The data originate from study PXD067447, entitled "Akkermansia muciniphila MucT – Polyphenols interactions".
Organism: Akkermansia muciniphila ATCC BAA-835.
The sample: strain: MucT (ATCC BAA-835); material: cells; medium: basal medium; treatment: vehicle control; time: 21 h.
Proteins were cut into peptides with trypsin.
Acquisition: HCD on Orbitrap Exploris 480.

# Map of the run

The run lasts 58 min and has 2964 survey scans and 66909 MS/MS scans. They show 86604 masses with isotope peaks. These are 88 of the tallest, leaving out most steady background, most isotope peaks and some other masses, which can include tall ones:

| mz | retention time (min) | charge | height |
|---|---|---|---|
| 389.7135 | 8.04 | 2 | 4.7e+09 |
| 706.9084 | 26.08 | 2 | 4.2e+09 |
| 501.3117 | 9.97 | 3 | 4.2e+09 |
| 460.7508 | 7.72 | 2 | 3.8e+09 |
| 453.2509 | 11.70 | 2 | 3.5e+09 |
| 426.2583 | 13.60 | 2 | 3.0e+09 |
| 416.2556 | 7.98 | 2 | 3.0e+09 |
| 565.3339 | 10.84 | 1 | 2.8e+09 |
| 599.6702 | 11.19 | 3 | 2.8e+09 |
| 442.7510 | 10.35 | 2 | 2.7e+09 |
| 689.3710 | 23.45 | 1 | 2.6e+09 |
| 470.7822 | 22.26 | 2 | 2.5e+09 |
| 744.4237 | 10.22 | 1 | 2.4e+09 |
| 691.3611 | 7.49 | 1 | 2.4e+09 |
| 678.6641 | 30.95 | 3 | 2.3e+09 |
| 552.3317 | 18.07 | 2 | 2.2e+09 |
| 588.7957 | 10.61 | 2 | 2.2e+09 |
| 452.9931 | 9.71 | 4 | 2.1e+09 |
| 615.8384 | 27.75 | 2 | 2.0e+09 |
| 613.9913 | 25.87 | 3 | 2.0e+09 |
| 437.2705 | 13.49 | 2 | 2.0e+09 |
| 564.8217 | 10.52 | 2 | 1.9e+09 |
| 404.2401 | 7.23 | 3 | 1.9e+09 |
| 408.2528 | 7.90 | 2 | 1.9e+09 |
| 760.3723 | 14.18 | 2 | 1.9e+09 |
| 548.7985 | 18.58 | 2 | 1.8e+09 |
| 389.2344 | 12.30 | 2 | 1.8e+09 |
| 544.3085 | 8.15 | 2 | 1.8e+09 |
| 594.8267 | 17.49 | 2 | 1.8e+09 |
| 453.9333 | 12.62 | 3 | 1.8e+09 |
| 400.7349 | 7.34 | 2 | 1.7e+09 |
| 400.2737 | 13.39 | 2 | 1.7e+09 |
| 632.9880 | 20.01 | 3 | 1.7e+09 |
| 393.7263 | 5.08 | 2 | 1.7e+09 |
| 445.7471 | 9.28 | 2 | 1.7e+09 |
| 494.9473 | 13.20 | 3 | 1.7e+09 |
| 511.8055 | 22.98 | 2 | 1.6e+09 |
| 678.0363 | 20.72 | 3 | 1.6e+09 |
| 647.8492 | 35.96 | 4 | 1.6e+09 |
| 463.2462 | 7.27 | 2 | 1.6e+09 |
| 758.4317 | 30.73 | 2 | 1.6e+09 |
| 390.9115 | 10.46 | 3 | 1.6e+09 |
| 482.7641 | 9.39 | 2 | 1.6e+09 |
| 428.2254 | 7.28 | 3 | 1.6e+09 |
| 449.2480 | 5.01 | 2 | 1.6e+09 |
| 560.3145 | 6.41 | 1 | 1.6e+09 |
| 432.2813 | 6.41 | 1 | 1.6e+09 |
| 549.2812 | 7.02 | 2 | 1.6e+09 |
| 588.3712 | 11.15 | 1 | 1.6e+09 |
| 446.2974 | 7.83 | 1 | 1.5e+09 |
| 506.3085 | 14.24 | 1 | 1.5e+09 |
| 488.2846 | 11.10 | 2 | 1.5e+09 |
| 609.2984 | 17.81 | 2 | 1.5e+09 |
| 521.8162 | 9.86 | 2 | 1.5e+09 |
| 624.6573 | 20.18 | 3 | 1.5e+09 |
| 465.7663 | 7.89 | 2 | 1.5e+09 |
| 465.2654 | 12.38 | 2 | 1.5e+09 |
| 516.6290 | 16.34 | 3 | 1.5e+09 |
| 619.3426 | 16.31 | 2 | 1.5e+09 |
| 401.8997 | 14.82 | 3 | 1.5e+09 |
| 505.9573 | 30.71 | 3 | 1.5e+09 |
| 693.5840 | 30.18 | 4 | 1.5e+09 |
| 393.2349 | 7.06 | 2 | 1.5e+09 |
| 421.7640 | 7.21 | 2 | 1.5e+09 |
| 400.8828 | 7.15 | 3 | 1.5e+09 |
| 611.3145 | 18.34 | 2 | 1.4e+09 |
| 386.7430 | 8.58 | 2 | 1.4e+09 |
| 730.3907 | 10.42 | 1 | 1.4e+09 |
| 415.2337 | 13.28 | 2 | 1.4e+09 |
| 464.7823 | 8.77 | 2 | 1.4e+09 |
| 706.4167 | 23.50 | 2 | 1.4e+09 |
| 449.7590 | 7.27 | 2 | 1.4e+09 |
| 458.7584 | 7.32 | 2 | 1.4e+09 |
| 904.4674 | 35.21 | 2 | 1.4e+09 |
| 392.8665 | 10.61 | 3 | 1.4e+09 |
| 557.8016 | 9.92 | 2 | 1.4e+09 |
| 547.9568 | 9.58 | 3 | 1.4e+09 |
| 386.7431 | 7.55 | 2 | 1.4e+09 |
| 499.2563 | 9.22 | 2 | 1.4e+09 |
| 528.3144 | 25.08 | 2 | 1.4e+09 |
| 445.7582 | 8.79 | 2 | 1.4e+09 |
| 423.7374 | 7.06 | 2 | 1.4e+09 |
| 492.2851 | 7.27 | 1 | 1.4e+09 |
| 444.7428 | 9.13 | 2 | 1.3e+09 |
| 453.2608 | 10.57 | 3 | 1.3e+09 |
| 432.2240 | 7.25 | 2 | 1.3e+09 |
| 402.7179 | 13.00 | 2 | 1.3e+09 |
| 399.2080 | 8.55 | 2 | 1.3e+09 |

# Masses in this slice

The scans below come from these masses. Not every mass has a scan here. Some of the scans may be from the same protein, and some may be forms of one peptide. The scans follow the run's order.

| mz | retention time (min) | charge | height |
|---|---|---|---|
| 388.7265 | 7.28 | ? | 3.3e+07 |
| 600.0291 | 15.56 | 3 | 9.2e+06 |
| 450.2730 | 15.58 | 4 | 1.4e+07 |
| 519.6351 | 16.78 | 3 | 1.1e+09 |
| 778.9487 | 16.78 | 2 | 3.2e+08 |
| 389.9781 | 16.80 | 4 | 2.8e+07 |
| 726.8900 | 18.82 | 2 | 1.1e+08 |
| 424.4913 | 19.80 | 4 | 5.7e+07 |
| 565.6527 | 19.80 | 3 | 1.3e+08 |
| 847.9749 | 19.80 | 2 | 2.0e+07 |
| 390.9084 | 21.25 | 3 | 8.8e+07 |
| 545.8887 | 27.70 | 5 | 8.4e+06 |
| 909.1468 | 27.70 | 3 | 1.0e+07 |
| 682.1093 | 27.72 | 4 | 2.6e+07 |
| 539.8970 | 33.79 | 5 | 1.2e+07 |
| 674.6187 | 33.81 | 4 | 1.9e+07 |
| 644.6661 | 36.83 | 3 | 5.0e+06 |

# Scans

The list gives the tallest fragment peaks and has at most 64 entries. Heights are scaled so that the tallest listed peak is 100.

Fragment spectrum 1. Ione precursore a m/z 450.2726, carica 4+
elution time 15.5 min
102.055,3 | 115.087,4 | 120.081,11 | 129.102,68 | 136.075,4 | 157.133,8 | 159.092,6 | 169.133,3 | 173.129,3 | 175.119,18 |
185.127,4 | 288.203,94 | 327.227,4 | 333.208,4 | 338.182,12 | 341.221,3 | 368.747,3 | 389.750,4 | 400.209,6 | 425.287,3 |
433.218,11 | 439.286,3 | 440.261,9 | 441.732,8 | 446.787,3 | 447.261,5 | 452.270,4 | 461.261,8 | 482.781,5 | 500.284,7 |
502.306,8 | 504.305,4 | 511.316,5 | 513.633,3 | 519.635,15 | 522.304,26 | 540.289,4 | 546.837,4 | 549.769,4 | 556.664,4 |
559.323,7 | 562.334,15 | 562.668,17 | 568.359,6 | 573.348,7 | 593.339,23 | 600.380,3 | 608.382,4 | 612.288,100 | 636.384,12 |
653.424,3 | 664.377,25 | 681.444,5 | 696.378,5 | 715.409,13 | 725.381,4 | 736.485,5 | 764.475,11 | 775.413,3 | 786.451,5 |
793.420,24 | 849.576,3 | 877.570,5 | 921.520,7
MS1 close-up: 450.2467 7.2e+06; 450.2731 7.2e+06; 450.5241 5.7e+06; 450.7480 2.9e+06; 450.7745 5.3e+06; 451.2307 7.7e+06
Fragment annotation: 175.12: y1+ | 338.18: y2+ | 522.30: y4+ | 593.34: y5+ | 664.38: y6+ | 793.42: y7+ | 921.52: y8+ | 461.26: y8++ | 559.32: y10++ | 519.64: y14+++ | 562.33: y15+++ | 681.44: b6+ | 341.22: b6++ | 389.75: b7++ | 877.57: b8+ | 439.29: b8++ | 775.41: y7-H2O+ | 440.26: int(SRPV) | 102.06: immonium E | 136.08: immonium Y | 562.67: y15+++ iso1
Shortlist:
- LKSRPVPVKEAAALYR: firm, 99%

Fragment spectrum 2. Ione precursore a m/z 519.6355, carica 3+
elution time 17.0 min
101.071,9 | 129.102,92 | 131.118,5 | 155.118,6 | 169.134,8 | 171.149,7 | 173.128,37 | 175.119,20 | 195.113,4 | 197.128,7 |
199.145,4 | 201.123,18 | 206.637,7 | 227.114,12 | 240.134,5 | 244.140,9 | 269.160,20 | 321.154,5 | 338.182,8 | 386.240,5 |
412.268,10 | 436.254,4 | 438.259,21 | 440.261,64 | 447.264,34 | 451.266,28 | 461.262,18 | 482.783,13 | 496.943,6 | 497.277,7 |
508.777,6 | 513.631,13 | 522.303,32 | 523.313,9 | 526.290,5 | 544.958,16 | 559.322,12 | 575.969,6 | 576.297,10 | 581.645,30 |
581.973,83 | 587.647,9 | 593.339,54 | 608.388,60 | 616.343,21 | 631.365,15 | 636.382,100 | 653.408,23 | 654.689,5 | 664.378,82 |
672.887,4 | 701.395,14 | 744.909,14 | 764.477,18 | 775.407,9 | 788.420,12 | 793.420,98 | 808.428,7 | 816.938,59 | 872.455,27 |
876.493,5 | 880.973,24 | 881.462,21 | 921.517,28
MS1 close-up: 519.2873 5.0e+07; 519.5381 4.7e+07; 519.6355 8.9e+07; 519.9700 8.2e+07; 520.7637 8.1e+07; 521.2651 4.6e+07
Compared with scan 1, the neutral mass is about 241.18 Da lighter. Recurring here: that scan's y2+, y4+, y5+, y6+, y7+, y8+, y8++ and y10++. Moved by the same mass, divided by the ion's charge: scan 1's b6+ to 440.26 (b4+ here), b7++ to 269.16 (b5++ here), b8+ to 636.38 (b6+ here).
Fragment annotation: 175.12: y1+ | 338.18: y2+ | 451.27: y3+ | 522.30: y4+ | 593.34: y5+ | 664.38: y6+ | 793.42: y7+ | 921.52: y8+ | 461.26: y8++ | 559.32: y10++ | 244.14: b2+ | 440.26: b4+ | 269.16: b5++ | 636.38: b6+ | 764.48: b7+ | 447.26: b8++ | 482.78: b9++ | 321.15: y2-NH3+ | 775.41: y7-H2O+ | 227.11: b2-NH3+ | 876.49: b8-NH3+ | 438.26: b8-H2O++ | 412.27: a4+ | 608.39: a6+ | 513.63: precursor-H2O+++ | 169.13: int(PV-CO) | 197.13: int(PV)
Shortlist:
- SRPVPVKEAAALYR: firm, 99%

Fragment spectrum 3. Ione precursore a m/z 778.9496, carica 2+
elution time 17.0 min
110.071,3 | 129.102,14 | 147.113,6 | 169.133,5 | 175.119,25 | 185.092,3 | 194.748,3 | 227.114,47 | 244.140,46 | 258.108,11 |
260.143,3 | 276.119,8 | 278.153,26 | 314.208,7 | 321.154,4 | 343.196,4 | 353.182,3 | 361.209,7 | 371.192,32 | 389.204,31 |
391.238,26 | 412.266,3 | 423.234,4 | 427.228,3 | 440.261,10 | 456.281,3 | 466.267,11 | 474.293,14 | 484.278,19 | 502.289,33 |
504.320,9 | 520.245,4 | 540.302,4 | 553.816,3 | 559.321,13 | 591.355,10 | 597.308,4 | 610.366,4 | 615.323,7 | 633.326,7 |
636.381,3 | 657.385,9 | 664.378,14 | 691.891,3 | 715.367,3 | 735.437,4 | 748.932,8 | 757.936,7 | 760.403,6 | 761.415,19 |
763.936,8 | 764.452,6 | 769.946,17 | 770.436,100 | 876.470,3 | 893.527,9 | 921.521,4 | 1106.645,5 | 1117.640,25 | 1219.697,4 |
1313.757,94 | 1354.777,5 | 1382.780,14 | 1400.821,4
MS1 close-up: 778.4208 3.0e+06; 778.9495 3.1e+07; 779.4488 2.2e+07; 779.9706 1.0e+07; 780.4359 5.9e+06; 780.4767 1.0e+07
Same neutral mass as scan 2, at another charge and at about the same time. The peaks in common include that scan's b2+, b4+, b6+, y1+, y6+, y8+ and y10++.
Fragment annotation: 175.12: y1+ | 664.38: y6+ | 921.52: y8+ | 1117.64: y10+ | 559.32: y10++ | 1313.76: y12+ | 657.39: y12++ | 735.44: y13++ | 244.14: b2+ | 440.26: b4+ | 636.38: b6+ | 893.53: b8+ | 1106.65: b11+ | 553.82: b11++ | 1219.70: b12+ | 610.37: b12++ | 1382.78: b13+ | 691.89: b13++ | 321.15: y2-NH3+ | 502.29: y9-NH3++ | 227.11: b2-NH3+ | 423.23: b4-NH3+ | 412.27: a4+ | 1354.78: a13+ | 769.95: precursor-H2O++ | 770.44: precursor-NH3++
Shortlist:
- SRPVPVKEAAALYR: firm, 99%

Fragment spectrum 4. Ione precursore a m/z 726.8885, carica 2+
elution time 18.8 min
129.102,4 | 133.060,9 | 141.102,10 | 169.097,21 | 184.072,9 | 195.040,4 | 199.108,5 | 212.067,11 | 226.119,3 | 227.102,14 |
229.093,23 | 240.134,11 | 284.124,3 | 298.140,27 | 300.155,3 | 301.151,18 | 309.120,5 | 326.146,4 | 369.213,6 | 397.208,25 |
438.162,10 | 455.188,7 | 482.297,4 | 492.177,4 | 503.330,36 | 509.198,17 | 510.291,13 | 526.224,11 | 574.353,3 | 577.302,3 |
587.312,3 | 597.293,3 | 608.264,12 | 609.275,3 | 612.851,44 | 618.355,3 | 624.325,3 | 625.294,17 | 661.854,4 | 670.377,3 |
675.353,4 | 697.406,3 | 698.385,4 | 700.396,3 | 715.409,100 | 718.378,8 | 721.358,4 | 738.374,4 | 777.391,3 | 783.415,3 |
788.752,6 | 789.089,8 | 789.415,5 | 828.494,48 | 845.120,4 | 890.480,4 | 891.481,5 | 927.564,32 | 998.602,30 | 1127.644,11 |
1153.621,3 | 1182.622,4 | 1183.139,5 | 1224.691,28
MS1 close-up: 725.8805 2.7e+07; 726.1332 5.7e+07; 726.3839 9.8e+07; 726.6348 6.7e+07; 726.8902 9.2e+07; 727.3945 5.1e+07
Fragment annotation: 503.33: y4+ | 618.36: y5+ | 715.41: y6+ | 828.49: y7+ | 927.56: y8+ | 998.60: y9+ | 1127.64: y10+ | 1224.69: y11+ | 612.85: y11++ | 229.09: b2+ | 326.15: b3+ | 455.19: b4+ | 526.22: b5+ | 625.29: b6+ | 738.37: b7+ | 597.29: b11++ | 129.10: y1-H2O+ | 697.41: y6-H2O+ | 698.39: y6-NH3+ | 212.07: b2-NH3+ | 309.12: b3-NH3+ | 438.16: b4-NH3+ | 509.20: b5-NH3+ | 608.26: b6-NH3+ | 721.36: b7-NH3+ | 718.38: precursor-NH3++ | 199.11: int(PE-CO) | 227.10: int(PE) | 298.14: int(PEA) | 300.16: int(EAV) | 397.21: int(PEAV) | 510.29: int(PEAVI)
Shortlist:
- NNPEAVIPDSRLK: good, 90%

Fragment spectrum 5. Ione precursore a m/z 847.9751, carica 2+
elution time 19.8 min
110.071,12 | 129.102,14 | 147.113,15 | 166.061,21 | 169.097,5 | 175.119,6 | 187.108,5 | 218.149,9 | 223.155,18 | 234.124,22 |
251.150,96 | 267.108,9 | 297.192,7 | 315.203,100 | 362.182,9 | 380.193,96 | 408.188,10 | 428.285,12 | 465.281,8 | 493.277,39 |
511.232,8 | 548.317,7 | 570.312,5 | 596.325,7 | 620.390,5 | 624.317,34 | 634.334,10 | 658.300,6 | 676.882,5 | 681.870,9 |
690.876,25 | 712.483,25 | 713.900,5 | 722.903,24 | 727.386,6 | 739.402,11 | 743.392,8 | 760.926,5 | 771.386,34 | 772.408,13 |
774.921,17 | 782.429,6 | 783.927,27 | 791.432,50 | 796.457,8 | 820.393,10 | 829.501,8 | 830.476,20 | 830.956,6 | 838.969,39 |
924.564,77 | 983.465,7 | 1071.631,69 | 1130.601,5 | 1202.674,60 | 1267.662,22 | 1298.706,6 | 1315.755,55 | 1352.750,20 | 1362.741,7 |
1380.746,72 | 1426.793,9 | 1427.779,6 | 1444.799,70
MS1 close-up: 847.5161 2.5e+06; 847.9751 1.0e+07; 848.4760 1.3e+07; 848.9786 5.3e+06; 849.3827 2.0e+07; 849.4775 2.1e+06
Fragment annotation: 147.11: y1+ | 218.15: y2+ | 315.20: y3+ | 428.29: y4+ | 712.48: y6+ | 924.56: y8+ | 1071.63: y9+ | 1202.67: y10+ | 1315.76: y11+ | 1444.80: y12+ | 722.90: y12++ | 791.43: y13++ | 251.15: b2+ | 380.19: b3+ | 493.28: b4+ | 624.32: b5+ | 771.39: b6+ | 983.47: b8+ | 1267.66: b10+ | 634.33: b10++ | 1380.75: b11+ | 690.88: b11++ | 739.40: b12++ | 774.92: b13++ | 129.10: y1-H2O+ | 297.19: y3-H2O+ | 1426.79: y12-H2O+ | 1427.78: y12-NH3+ | 713.90: y12-H2O++ | 782.43: y13-H2O++ | 362.18: b3-H2O+ | 1362.74: b11-H2O+ | 681.87: b11-H2O++ | 223.16: a2+ | 465.28: a4+ | 596.33: a5+ | 743.39: a6+ | 1352.75: a11+ | 838.97: precursor-H2O++ | 169.10: int(PA) | 267.11: int(HE) | 511.23: int(HELM) | 110.07: immonium H
Shortlist:
- LHELMFPDRKLPAK: firm, 99%

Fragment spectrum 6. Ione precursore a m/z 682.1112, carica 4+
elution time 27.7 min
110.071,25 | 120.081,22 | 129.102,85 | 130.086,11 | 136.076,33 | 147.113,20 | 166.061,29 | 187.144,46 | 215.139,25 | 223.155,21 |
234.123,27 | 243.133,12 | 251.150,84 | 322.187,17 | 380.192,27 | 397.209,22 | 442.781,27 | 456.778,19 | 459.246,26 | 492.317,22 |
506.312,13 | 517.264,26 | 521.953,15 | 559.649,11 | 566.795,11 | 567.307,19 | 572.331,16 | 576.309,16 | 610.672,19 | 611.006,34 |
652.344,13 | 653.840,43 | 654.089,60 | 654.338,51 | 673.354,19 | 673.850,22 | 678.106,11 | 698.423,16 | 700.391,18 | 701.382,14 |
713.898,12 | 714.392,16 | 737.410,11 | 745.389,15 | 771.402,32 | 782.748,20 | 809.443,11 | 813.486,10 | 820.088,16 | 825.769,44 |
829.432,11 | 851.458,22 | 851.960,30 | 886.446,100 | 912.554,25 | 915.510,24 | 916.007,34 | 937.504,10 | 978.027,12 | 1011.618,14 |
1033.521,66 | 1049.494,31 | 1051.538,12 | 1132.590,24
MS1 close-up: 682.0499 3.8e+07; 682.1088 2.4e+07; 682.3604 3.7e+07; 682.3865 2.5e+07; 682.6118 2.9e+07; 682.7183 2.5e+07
Against scan 5, the neutral mass is about 1030.48 Da heavier. Recurring here: that scan's b2+, b3+ and y1+.
Fragment annotation: 147.11: y1+ | 397.21: y3+ | 567.31: y5+ | 714.39: y6+ | 771.40: y7+ | 1049.49: y9+ | 673.35: y12++ | 701.38: y18+++ | 782.75: y20+++ | 825.77: y21+++ | 653.84: y22++++ | 251.15: b2+ | 380.19: b3+ | 559.65: b14+++ | 978.03: b16++ | 652.34: b16+++ | 129.10: y1-H2O+ | 130.09: y1-NH3+ | 223.16: a2+ | 110.07: immonium H | 120.08: immonium F | 136.08: immonium Y | 654.09: y22++++ iso1 | 654.34: y22++++ iso2 | 673.85: y12++ iso1
Shortlist:
- LHELMFPDRKLPAKYDGFAVSYK: firm, 99%
Apparently also in the isolation window: TLKGKVDAVVFGEQLHRF, charge 3, m/z 682.05; its peaks: 215.14: b2+ | 322.19: y2+ | 459.25: y3+ | 572.33: y4+ | 700.39: y5+ | 813.49: b8+ | 829.43: y6+ | 912.55: b9+ | 1011.62: b10+ | 1033.52: y8+ | 1132.59: y9+

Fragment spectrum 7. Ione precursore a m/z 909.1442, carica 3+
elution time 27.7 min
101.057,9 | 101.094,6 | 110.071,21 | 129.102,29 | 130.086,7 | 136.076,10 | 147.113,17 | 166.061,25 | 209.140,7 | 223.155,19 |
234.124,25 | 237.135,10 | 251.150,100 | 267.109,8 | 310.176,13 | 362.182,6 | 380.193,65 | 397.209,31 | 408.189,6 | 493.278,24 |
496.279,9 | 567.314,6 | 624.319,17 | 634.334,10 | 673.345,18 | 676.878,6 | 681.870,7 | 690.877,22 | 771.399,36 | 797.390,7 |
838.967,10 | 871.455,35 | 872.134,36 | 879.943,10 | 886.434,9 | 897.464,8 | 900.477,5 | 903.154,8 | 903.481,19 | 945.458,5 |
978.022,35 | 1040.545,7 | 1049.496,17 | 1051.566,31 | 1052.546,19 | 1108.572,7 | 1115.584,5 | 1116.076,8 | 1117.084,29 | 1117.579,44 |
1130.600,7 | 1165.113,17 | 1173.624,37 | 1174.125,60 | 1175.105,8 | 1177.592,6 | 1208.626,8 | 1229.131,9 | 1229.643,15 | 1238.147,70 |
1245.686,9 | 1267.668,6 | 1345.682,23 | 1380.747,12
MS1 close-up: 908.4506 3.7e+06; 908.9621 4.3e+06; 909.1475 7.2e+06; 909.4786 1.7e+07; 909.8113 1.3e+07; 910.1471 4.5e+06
Same neutral mass as scan 6, at another charge and at about the same time. The peaks in common include scan 6's b2+, b3+, b16++, y1+, y3+, y5+, y9+ and y12++.
Fragment annotation: 147.11: y1+ | 310.18: y2+ | 397.21: y3+ | 496.28: y4+ | 567.31: y5+ | 886.43: y8+ | 1049.50: y9+ | 1177.59: y10+ | 1345.68: y12+ | 673.35: y12++ | 1051.57: y18++ | 1117.08: y19++ | 1173.62: y20++ | 1238.15: y21++ | 871.46: y22+++ | 251.15: b2+ | 380.19: b3+ | 493.28: b4+ | 624.32: b5+ | 1267.67: b10+ | 634.33: b10++ | 1380.75: b11+ | 690.88: b11++ | 838.97: b14++ | 978.02: b16++ | 1115.58: b19++ | 1165.11: b20++ | 1208.63: b21++ | 129.10: y1-H2O+ | 130.09: y1-NH3+ | 1108.57: y19-NH3++ | 1229.13: y21-H2O++ | 1229.64: y21-NH3++ | 362.18: b3-H2O+ | 681.87: b11-H2O++ | 223.16: a2+ | 903.48: precursor-NH3+++ | 267.11: int(HE) | 110.07: immonium H | 136.08: immonium Y | 1117.58: y19++ iso1 | 1174.13: y20++ iso1
Shortlist:
- LHELMFPDRKLPAKYDGFAVSYK: firm, 99%

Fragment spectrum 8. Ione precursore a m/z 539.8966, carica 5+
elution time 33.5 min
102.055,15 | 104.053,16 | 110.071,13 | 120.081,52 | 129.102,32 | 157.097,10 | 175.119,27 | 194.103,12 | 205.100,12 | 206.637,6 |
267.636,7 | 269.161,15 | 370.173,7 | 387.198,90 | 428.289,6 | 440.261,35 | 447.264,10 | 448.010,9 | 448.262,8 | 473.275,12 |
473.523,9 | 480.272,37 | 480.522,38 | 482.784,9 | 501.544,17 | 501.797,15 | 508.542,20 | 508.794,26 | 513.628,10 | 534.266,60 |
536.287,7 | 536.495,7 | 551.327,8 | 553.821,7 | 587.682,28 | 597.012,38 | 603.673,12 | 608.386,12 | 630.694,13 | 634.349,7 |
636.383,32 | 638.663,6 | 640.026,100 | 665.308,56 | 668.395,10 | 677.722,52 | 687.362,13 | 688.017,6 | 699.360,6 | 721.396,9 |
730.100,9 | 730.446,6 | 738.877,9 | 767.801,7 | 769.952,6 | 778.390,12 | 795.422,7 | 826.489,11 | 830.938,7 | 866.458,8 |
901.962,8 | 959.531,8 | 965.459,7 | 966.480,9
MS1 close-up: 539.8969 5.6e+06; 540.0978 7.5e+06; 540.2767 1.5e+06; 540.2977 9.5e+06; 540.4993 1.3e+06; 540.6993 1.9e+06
Compared with scan 2, the neutral mass is about 1138.56 Da heavier. Shared peaks include that scan's b4+, b5++, b6+, b8++, b9++ and y1+.
Fragment annotation: 175.12: y1+ | 387.20: y3+ | 194.10: y3++ | 534.27: y4+ | 267.64: y4++ | 665.31: y5+ | 778.39: y6+ | 738.88: y11++ | 795.42: y12++ | 830.94: y13++ | 866.46: y14++ | 901.96: y15++ | 966.48: y16++ | 687.36: y17+++ | 440.26: b4+ | 269.16: b5++ | 636.38: b6+ | 447.26: b8++ | 482.78: b9++ | 553.82: b11++ | 769.95: b14++ | 513.63: b14+++ | 826.49: b15++ | 551.33: b15+++ | 597.01: b16+++ | 959.53: b17++ | 640.03: b17+++ | 677.72: b18+++ | 721.40: b19+++ | 370.17: y3-NH3+ | 608.39: a6+ | 536.29: precursor-H2O^5 | 536.50: precursor-NH3^5 | 102.06: immonium E | 104.05: immonium M | 110.07: immonium H | 120.08: immonium F
Shortlist:
- SRPVPVKEAAALYRLHELMFPDR: firm, 99%

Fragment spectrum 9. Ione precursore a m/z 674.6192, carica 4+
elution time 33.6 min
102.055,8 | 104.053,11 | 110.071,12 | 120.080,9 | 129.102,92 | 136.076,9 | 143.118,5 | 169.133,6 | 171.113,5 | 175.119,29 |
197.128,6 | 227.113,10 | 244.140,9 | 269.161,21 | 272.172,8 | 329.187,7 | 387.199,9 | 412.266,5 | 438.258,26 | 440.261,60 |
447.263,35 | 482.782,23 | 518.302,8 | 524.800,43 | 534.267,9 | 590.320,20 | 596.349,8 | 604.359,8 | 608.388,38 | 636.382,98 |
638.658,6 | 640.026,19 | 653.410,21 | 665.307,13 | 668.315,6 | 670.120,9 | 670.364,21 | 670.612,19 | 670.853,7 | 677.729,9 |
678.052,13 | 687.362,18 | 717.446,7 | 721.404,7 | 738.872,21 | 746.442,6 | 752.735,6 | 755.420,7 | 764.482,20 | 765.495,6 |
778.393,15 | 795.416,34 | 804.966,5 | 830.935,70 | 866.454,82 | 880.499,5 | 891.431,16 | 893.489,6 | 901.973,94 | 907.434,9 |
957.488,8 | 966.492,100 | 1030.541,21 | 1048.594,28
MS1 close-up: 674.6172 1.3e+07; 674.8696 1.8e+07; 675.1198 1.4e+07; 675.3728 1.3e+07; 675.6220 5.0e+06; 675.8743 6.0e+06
Same neutral mass as scan 8, in a different charge state and at about the same time. Recurring here: scan 8's y6+, y11++, y12++, y13++, y14++, y15++, y16++ and y17+++.
Fragment annotation: 175.12: y1+ | 387.20: y3+ | 534.27: y4+ | 665.31: y5+ | 778.39: y6+ | 907.43: y7+ | 738.87: y11++ | 795.42: y12++ | 830.94: y13++ | 866.45: y14++ | 901.97: y15++ | 966.49: y16++ | 1030.54: y17++ | 687.36: y17+++ | 752.74: y19+++ | 244.14: b2+ | 440.26: b4+ | 269.16: b5++ | 636.38: b6+ | 764.48: b7+ | 447.26: b8++ | 482.78: b9++ | 518.30: b10++ | 640.03: b17+++ | 721.40: b19+++ | 957.49: y16-H2O++ | 227.11: b2-NH3+ | 438.26: b8-H2O++ | 412.27: a4+ | 608.39: a6+ | 670.12: precursor-H2O++++ | 670.36: precursor-NH3++++ | 169.13: int(PV-CO) | 197.13: int(PV) | 102.06: immonium E | 104.05: immonium M | 110.07: immonium H | 120.08: immonium F | 136.08: immonium Y | 670.61: precursor-NH3++++ iso1
Shortlist:
- SRPVPVKEAAALYRLHELMFPDR: firm, 99%

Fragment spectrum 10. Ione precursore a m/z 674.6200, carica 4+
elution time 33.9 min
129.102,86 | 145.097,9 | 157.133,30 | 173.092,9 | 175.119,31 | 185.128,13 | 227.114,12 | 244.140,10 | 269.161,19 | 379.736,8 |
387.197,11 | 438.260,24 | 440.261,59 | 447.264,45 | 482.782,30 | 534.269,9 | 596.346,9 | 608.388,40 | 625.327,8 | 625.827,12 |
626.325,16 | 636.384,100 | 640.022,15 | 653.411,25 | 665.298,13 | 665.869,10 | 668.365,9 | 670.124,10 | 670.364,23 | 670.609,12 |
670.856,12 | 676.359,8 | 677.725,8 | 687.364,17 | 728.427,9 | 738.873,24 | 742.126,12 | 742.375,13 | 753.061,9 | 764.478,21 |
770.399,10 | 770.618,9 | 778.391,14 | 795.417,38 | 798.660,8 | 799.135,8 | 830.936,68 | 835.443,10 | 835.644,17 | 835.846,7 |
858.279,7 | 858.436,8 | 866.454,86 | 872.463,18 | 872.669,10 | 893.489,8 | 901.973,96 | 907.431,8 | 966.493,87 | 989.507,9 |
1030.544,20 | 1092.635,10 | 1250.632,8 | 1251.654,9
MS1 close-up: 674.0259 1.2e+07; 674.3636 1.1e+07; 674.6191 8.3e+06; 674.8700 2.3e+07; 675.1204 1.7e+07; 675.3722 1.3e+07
The same precursor as scan 9 and at about the same time. Shared peaks include that scan's y11++, y12++, y13++, y14++, y15++, y16++, y17++ and y17+++.
Fragment annotation: 175.12: y1+ | 387.20: y3+ | 534.27: y4+ | 778.39: y6+ | 907.43: y7+ | 738.87: y11++ | 795.42: y12++ | 830.94: y13++ | 866.45: y14++ | 901.97: y15++ | 966.49: y16++ | 1030.54: y17++ | 687.36: y17+++ | 244.14: b2+ | 440.26: b4+ | 269.16: b5++ | 636.38: b6+ | 764.48: b7+ | 447.26: b8++ | 482.78: b9++ | 640.02: b17+++ | 677.73: b18+++ | 227.11: b2-NH3+ | 438.26: b8-H2O++ | 608.39: a6+ | 670.36: precursor-NH3++++ | 157.13: int(AL-CO) | 185.13: int(AL) | 670.61: precursor-NH3++++ iso1 | 670.86: precursor-NH3++++ iso2
Shortlist:
- SRPVPVKEAAALYRLHELMFPDR: firm, 99%

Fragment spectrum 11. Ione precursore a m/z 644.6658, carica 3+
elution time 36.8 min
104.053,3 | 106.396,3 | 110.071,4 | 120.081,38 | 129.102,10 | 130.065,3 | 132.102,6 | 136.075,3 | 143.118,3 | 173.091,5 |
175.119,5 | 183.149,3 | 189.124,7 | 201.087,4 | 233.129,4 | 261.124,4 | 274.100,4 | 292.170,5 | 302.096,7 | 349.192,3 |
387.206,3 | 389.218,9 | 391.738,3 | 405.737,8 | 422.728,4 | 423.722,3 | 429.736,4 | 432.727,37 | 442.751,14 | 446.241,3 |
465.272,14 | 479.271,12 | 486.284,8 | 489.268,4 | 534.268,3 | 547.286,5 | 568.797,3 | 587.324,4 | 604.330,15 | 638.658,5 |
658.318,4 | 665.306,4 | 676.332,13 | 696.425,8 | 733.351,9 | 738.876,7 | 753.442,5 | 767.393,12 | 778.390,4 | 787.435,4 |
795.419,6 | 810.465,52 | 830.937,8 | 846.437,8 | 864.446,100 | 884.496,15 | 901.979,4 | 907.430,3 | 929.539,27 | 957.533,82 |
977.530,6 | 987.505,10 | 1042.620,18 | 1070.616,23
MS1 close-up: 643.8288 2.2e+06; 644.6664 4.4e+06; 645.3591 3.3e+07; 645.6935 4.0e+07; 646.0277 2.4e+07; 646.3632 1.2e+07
Compared with scan 8, the neutral mass is about 763.47 Da lighter. Recurring here: that scan's y3+, y4+, y5+, y6+, y11++, y12++, y13++ and y15++.
Fragment annotation: 175.12: y1+ | 387.21: y3+ | 534.27: y4+ | 665.31: y5+ | 778.39: y6+ | 907.43: y7+ | 738.88: y11++ | 795.42: y12++ | 830.94: y13++ | 901.98: y15++ | 201.09: b2+ | 568.80: b10-H2O++ | 173.09: a2+ | 638.66: precursor-H2O+++ | 104.05: immonium M | 110.07: immonium H | 120.08: immonium F | 136.08: immonium Y
Shortlist:
- EAAALYRLHELMFPDR: firm, 99%
Apparently also in the isolation window: MVRVPIGGFLPYKGTEGL, charge 3, m/z 645.36; its peaks: 132.10: y1+ | 189.12: y2+ | 486.28: b4+ | 604.33: y6+ | 696.43: b6+ | 753.44: b7+ | 767.39: y7+ | 810.47: b8+ | 864.45: y8+ | 957.53: b9+ | 977.53: y9+ | 1070.62: b10+

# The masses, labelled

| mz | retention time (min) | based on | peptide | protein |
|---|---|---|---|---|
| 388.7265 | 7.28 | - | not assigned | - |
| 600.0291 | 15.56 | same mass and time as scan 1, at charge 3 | LKSRPVPVKEAAALYR | Tetratricopeptide repeat protein (B2UP11) |
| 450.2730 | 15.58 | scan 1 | LKSRPVPVKEAAALYR | Tetratricopeptide repeat protein (B2UP11) |
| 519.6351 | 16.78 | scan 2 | SRPVPVKEAAALYR | Tetratricopeptide repeat protein (B2UP11) |
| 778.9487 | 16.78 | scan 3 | SRPVPVKEAAALYR | Tetratricopeptide repeat protein (B2UP11) |
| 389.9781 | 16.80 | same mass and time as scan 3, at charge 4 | SRPVPVKEAAALYR | Tetratricopeptide repeat protein (B2UP11) |
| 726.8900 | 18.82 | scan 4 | NNPEAVIPDSRLK | Tetratricopeptide repeat protein (B2UP11) |
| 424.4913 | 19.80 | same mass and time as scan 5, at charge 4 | LHELMFPDRKLPAK | Tetratricopeptide repeat protein (B2UP11) |
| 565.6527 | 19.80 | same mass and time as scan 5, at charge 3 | LHELMFPDRKLPAK | Tetratricopeptide repeat protein (B2UP11) |
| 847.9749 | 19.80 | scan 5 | LHELMFPDRKLPAK | Tetratricopeptide repeat protein (B2UP11) |
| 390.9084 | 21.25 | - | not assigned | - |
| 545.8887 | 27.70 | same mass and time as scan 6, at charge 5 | LHELMFPDRKLPAKYDGFAVSYK | Tetratricopeptide repeat protein (B2UP11) |
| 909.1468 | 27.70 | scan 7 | LHELMFPDRKLPAKYDGFAVSYK | Tetratricopeptide repeat protein (B2UP11) |
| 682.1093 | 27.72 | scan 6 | LHELMFPDRKLPAKYDGFAVSYK | Tetratricopeptide repeat protein (B2UP11) |
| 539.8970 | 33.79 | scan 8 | SRPVPVKEAAALYRLHELMFPDR | Tetratricopeptide repeat protein (B2UP11) |
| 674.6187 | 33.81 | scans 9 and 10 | SRPVPVKEAAALYRLHELMFPDR | Tetratricopeptide repeat protein (B2UP11) |
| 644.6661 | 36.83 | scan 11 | EAAALYRLHELMFPDR | Tetratricopeptide repeat protein (B2UP11) |

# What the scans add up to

- Scans 1, 2, 3, 4, 5, 6, 7, 8, 9, 10 and 11: 7 peptides of Tetratricopeptide repeat protein (Amuc_0543, B2UP11). These scans cover residues 269-318 of its 340 residues.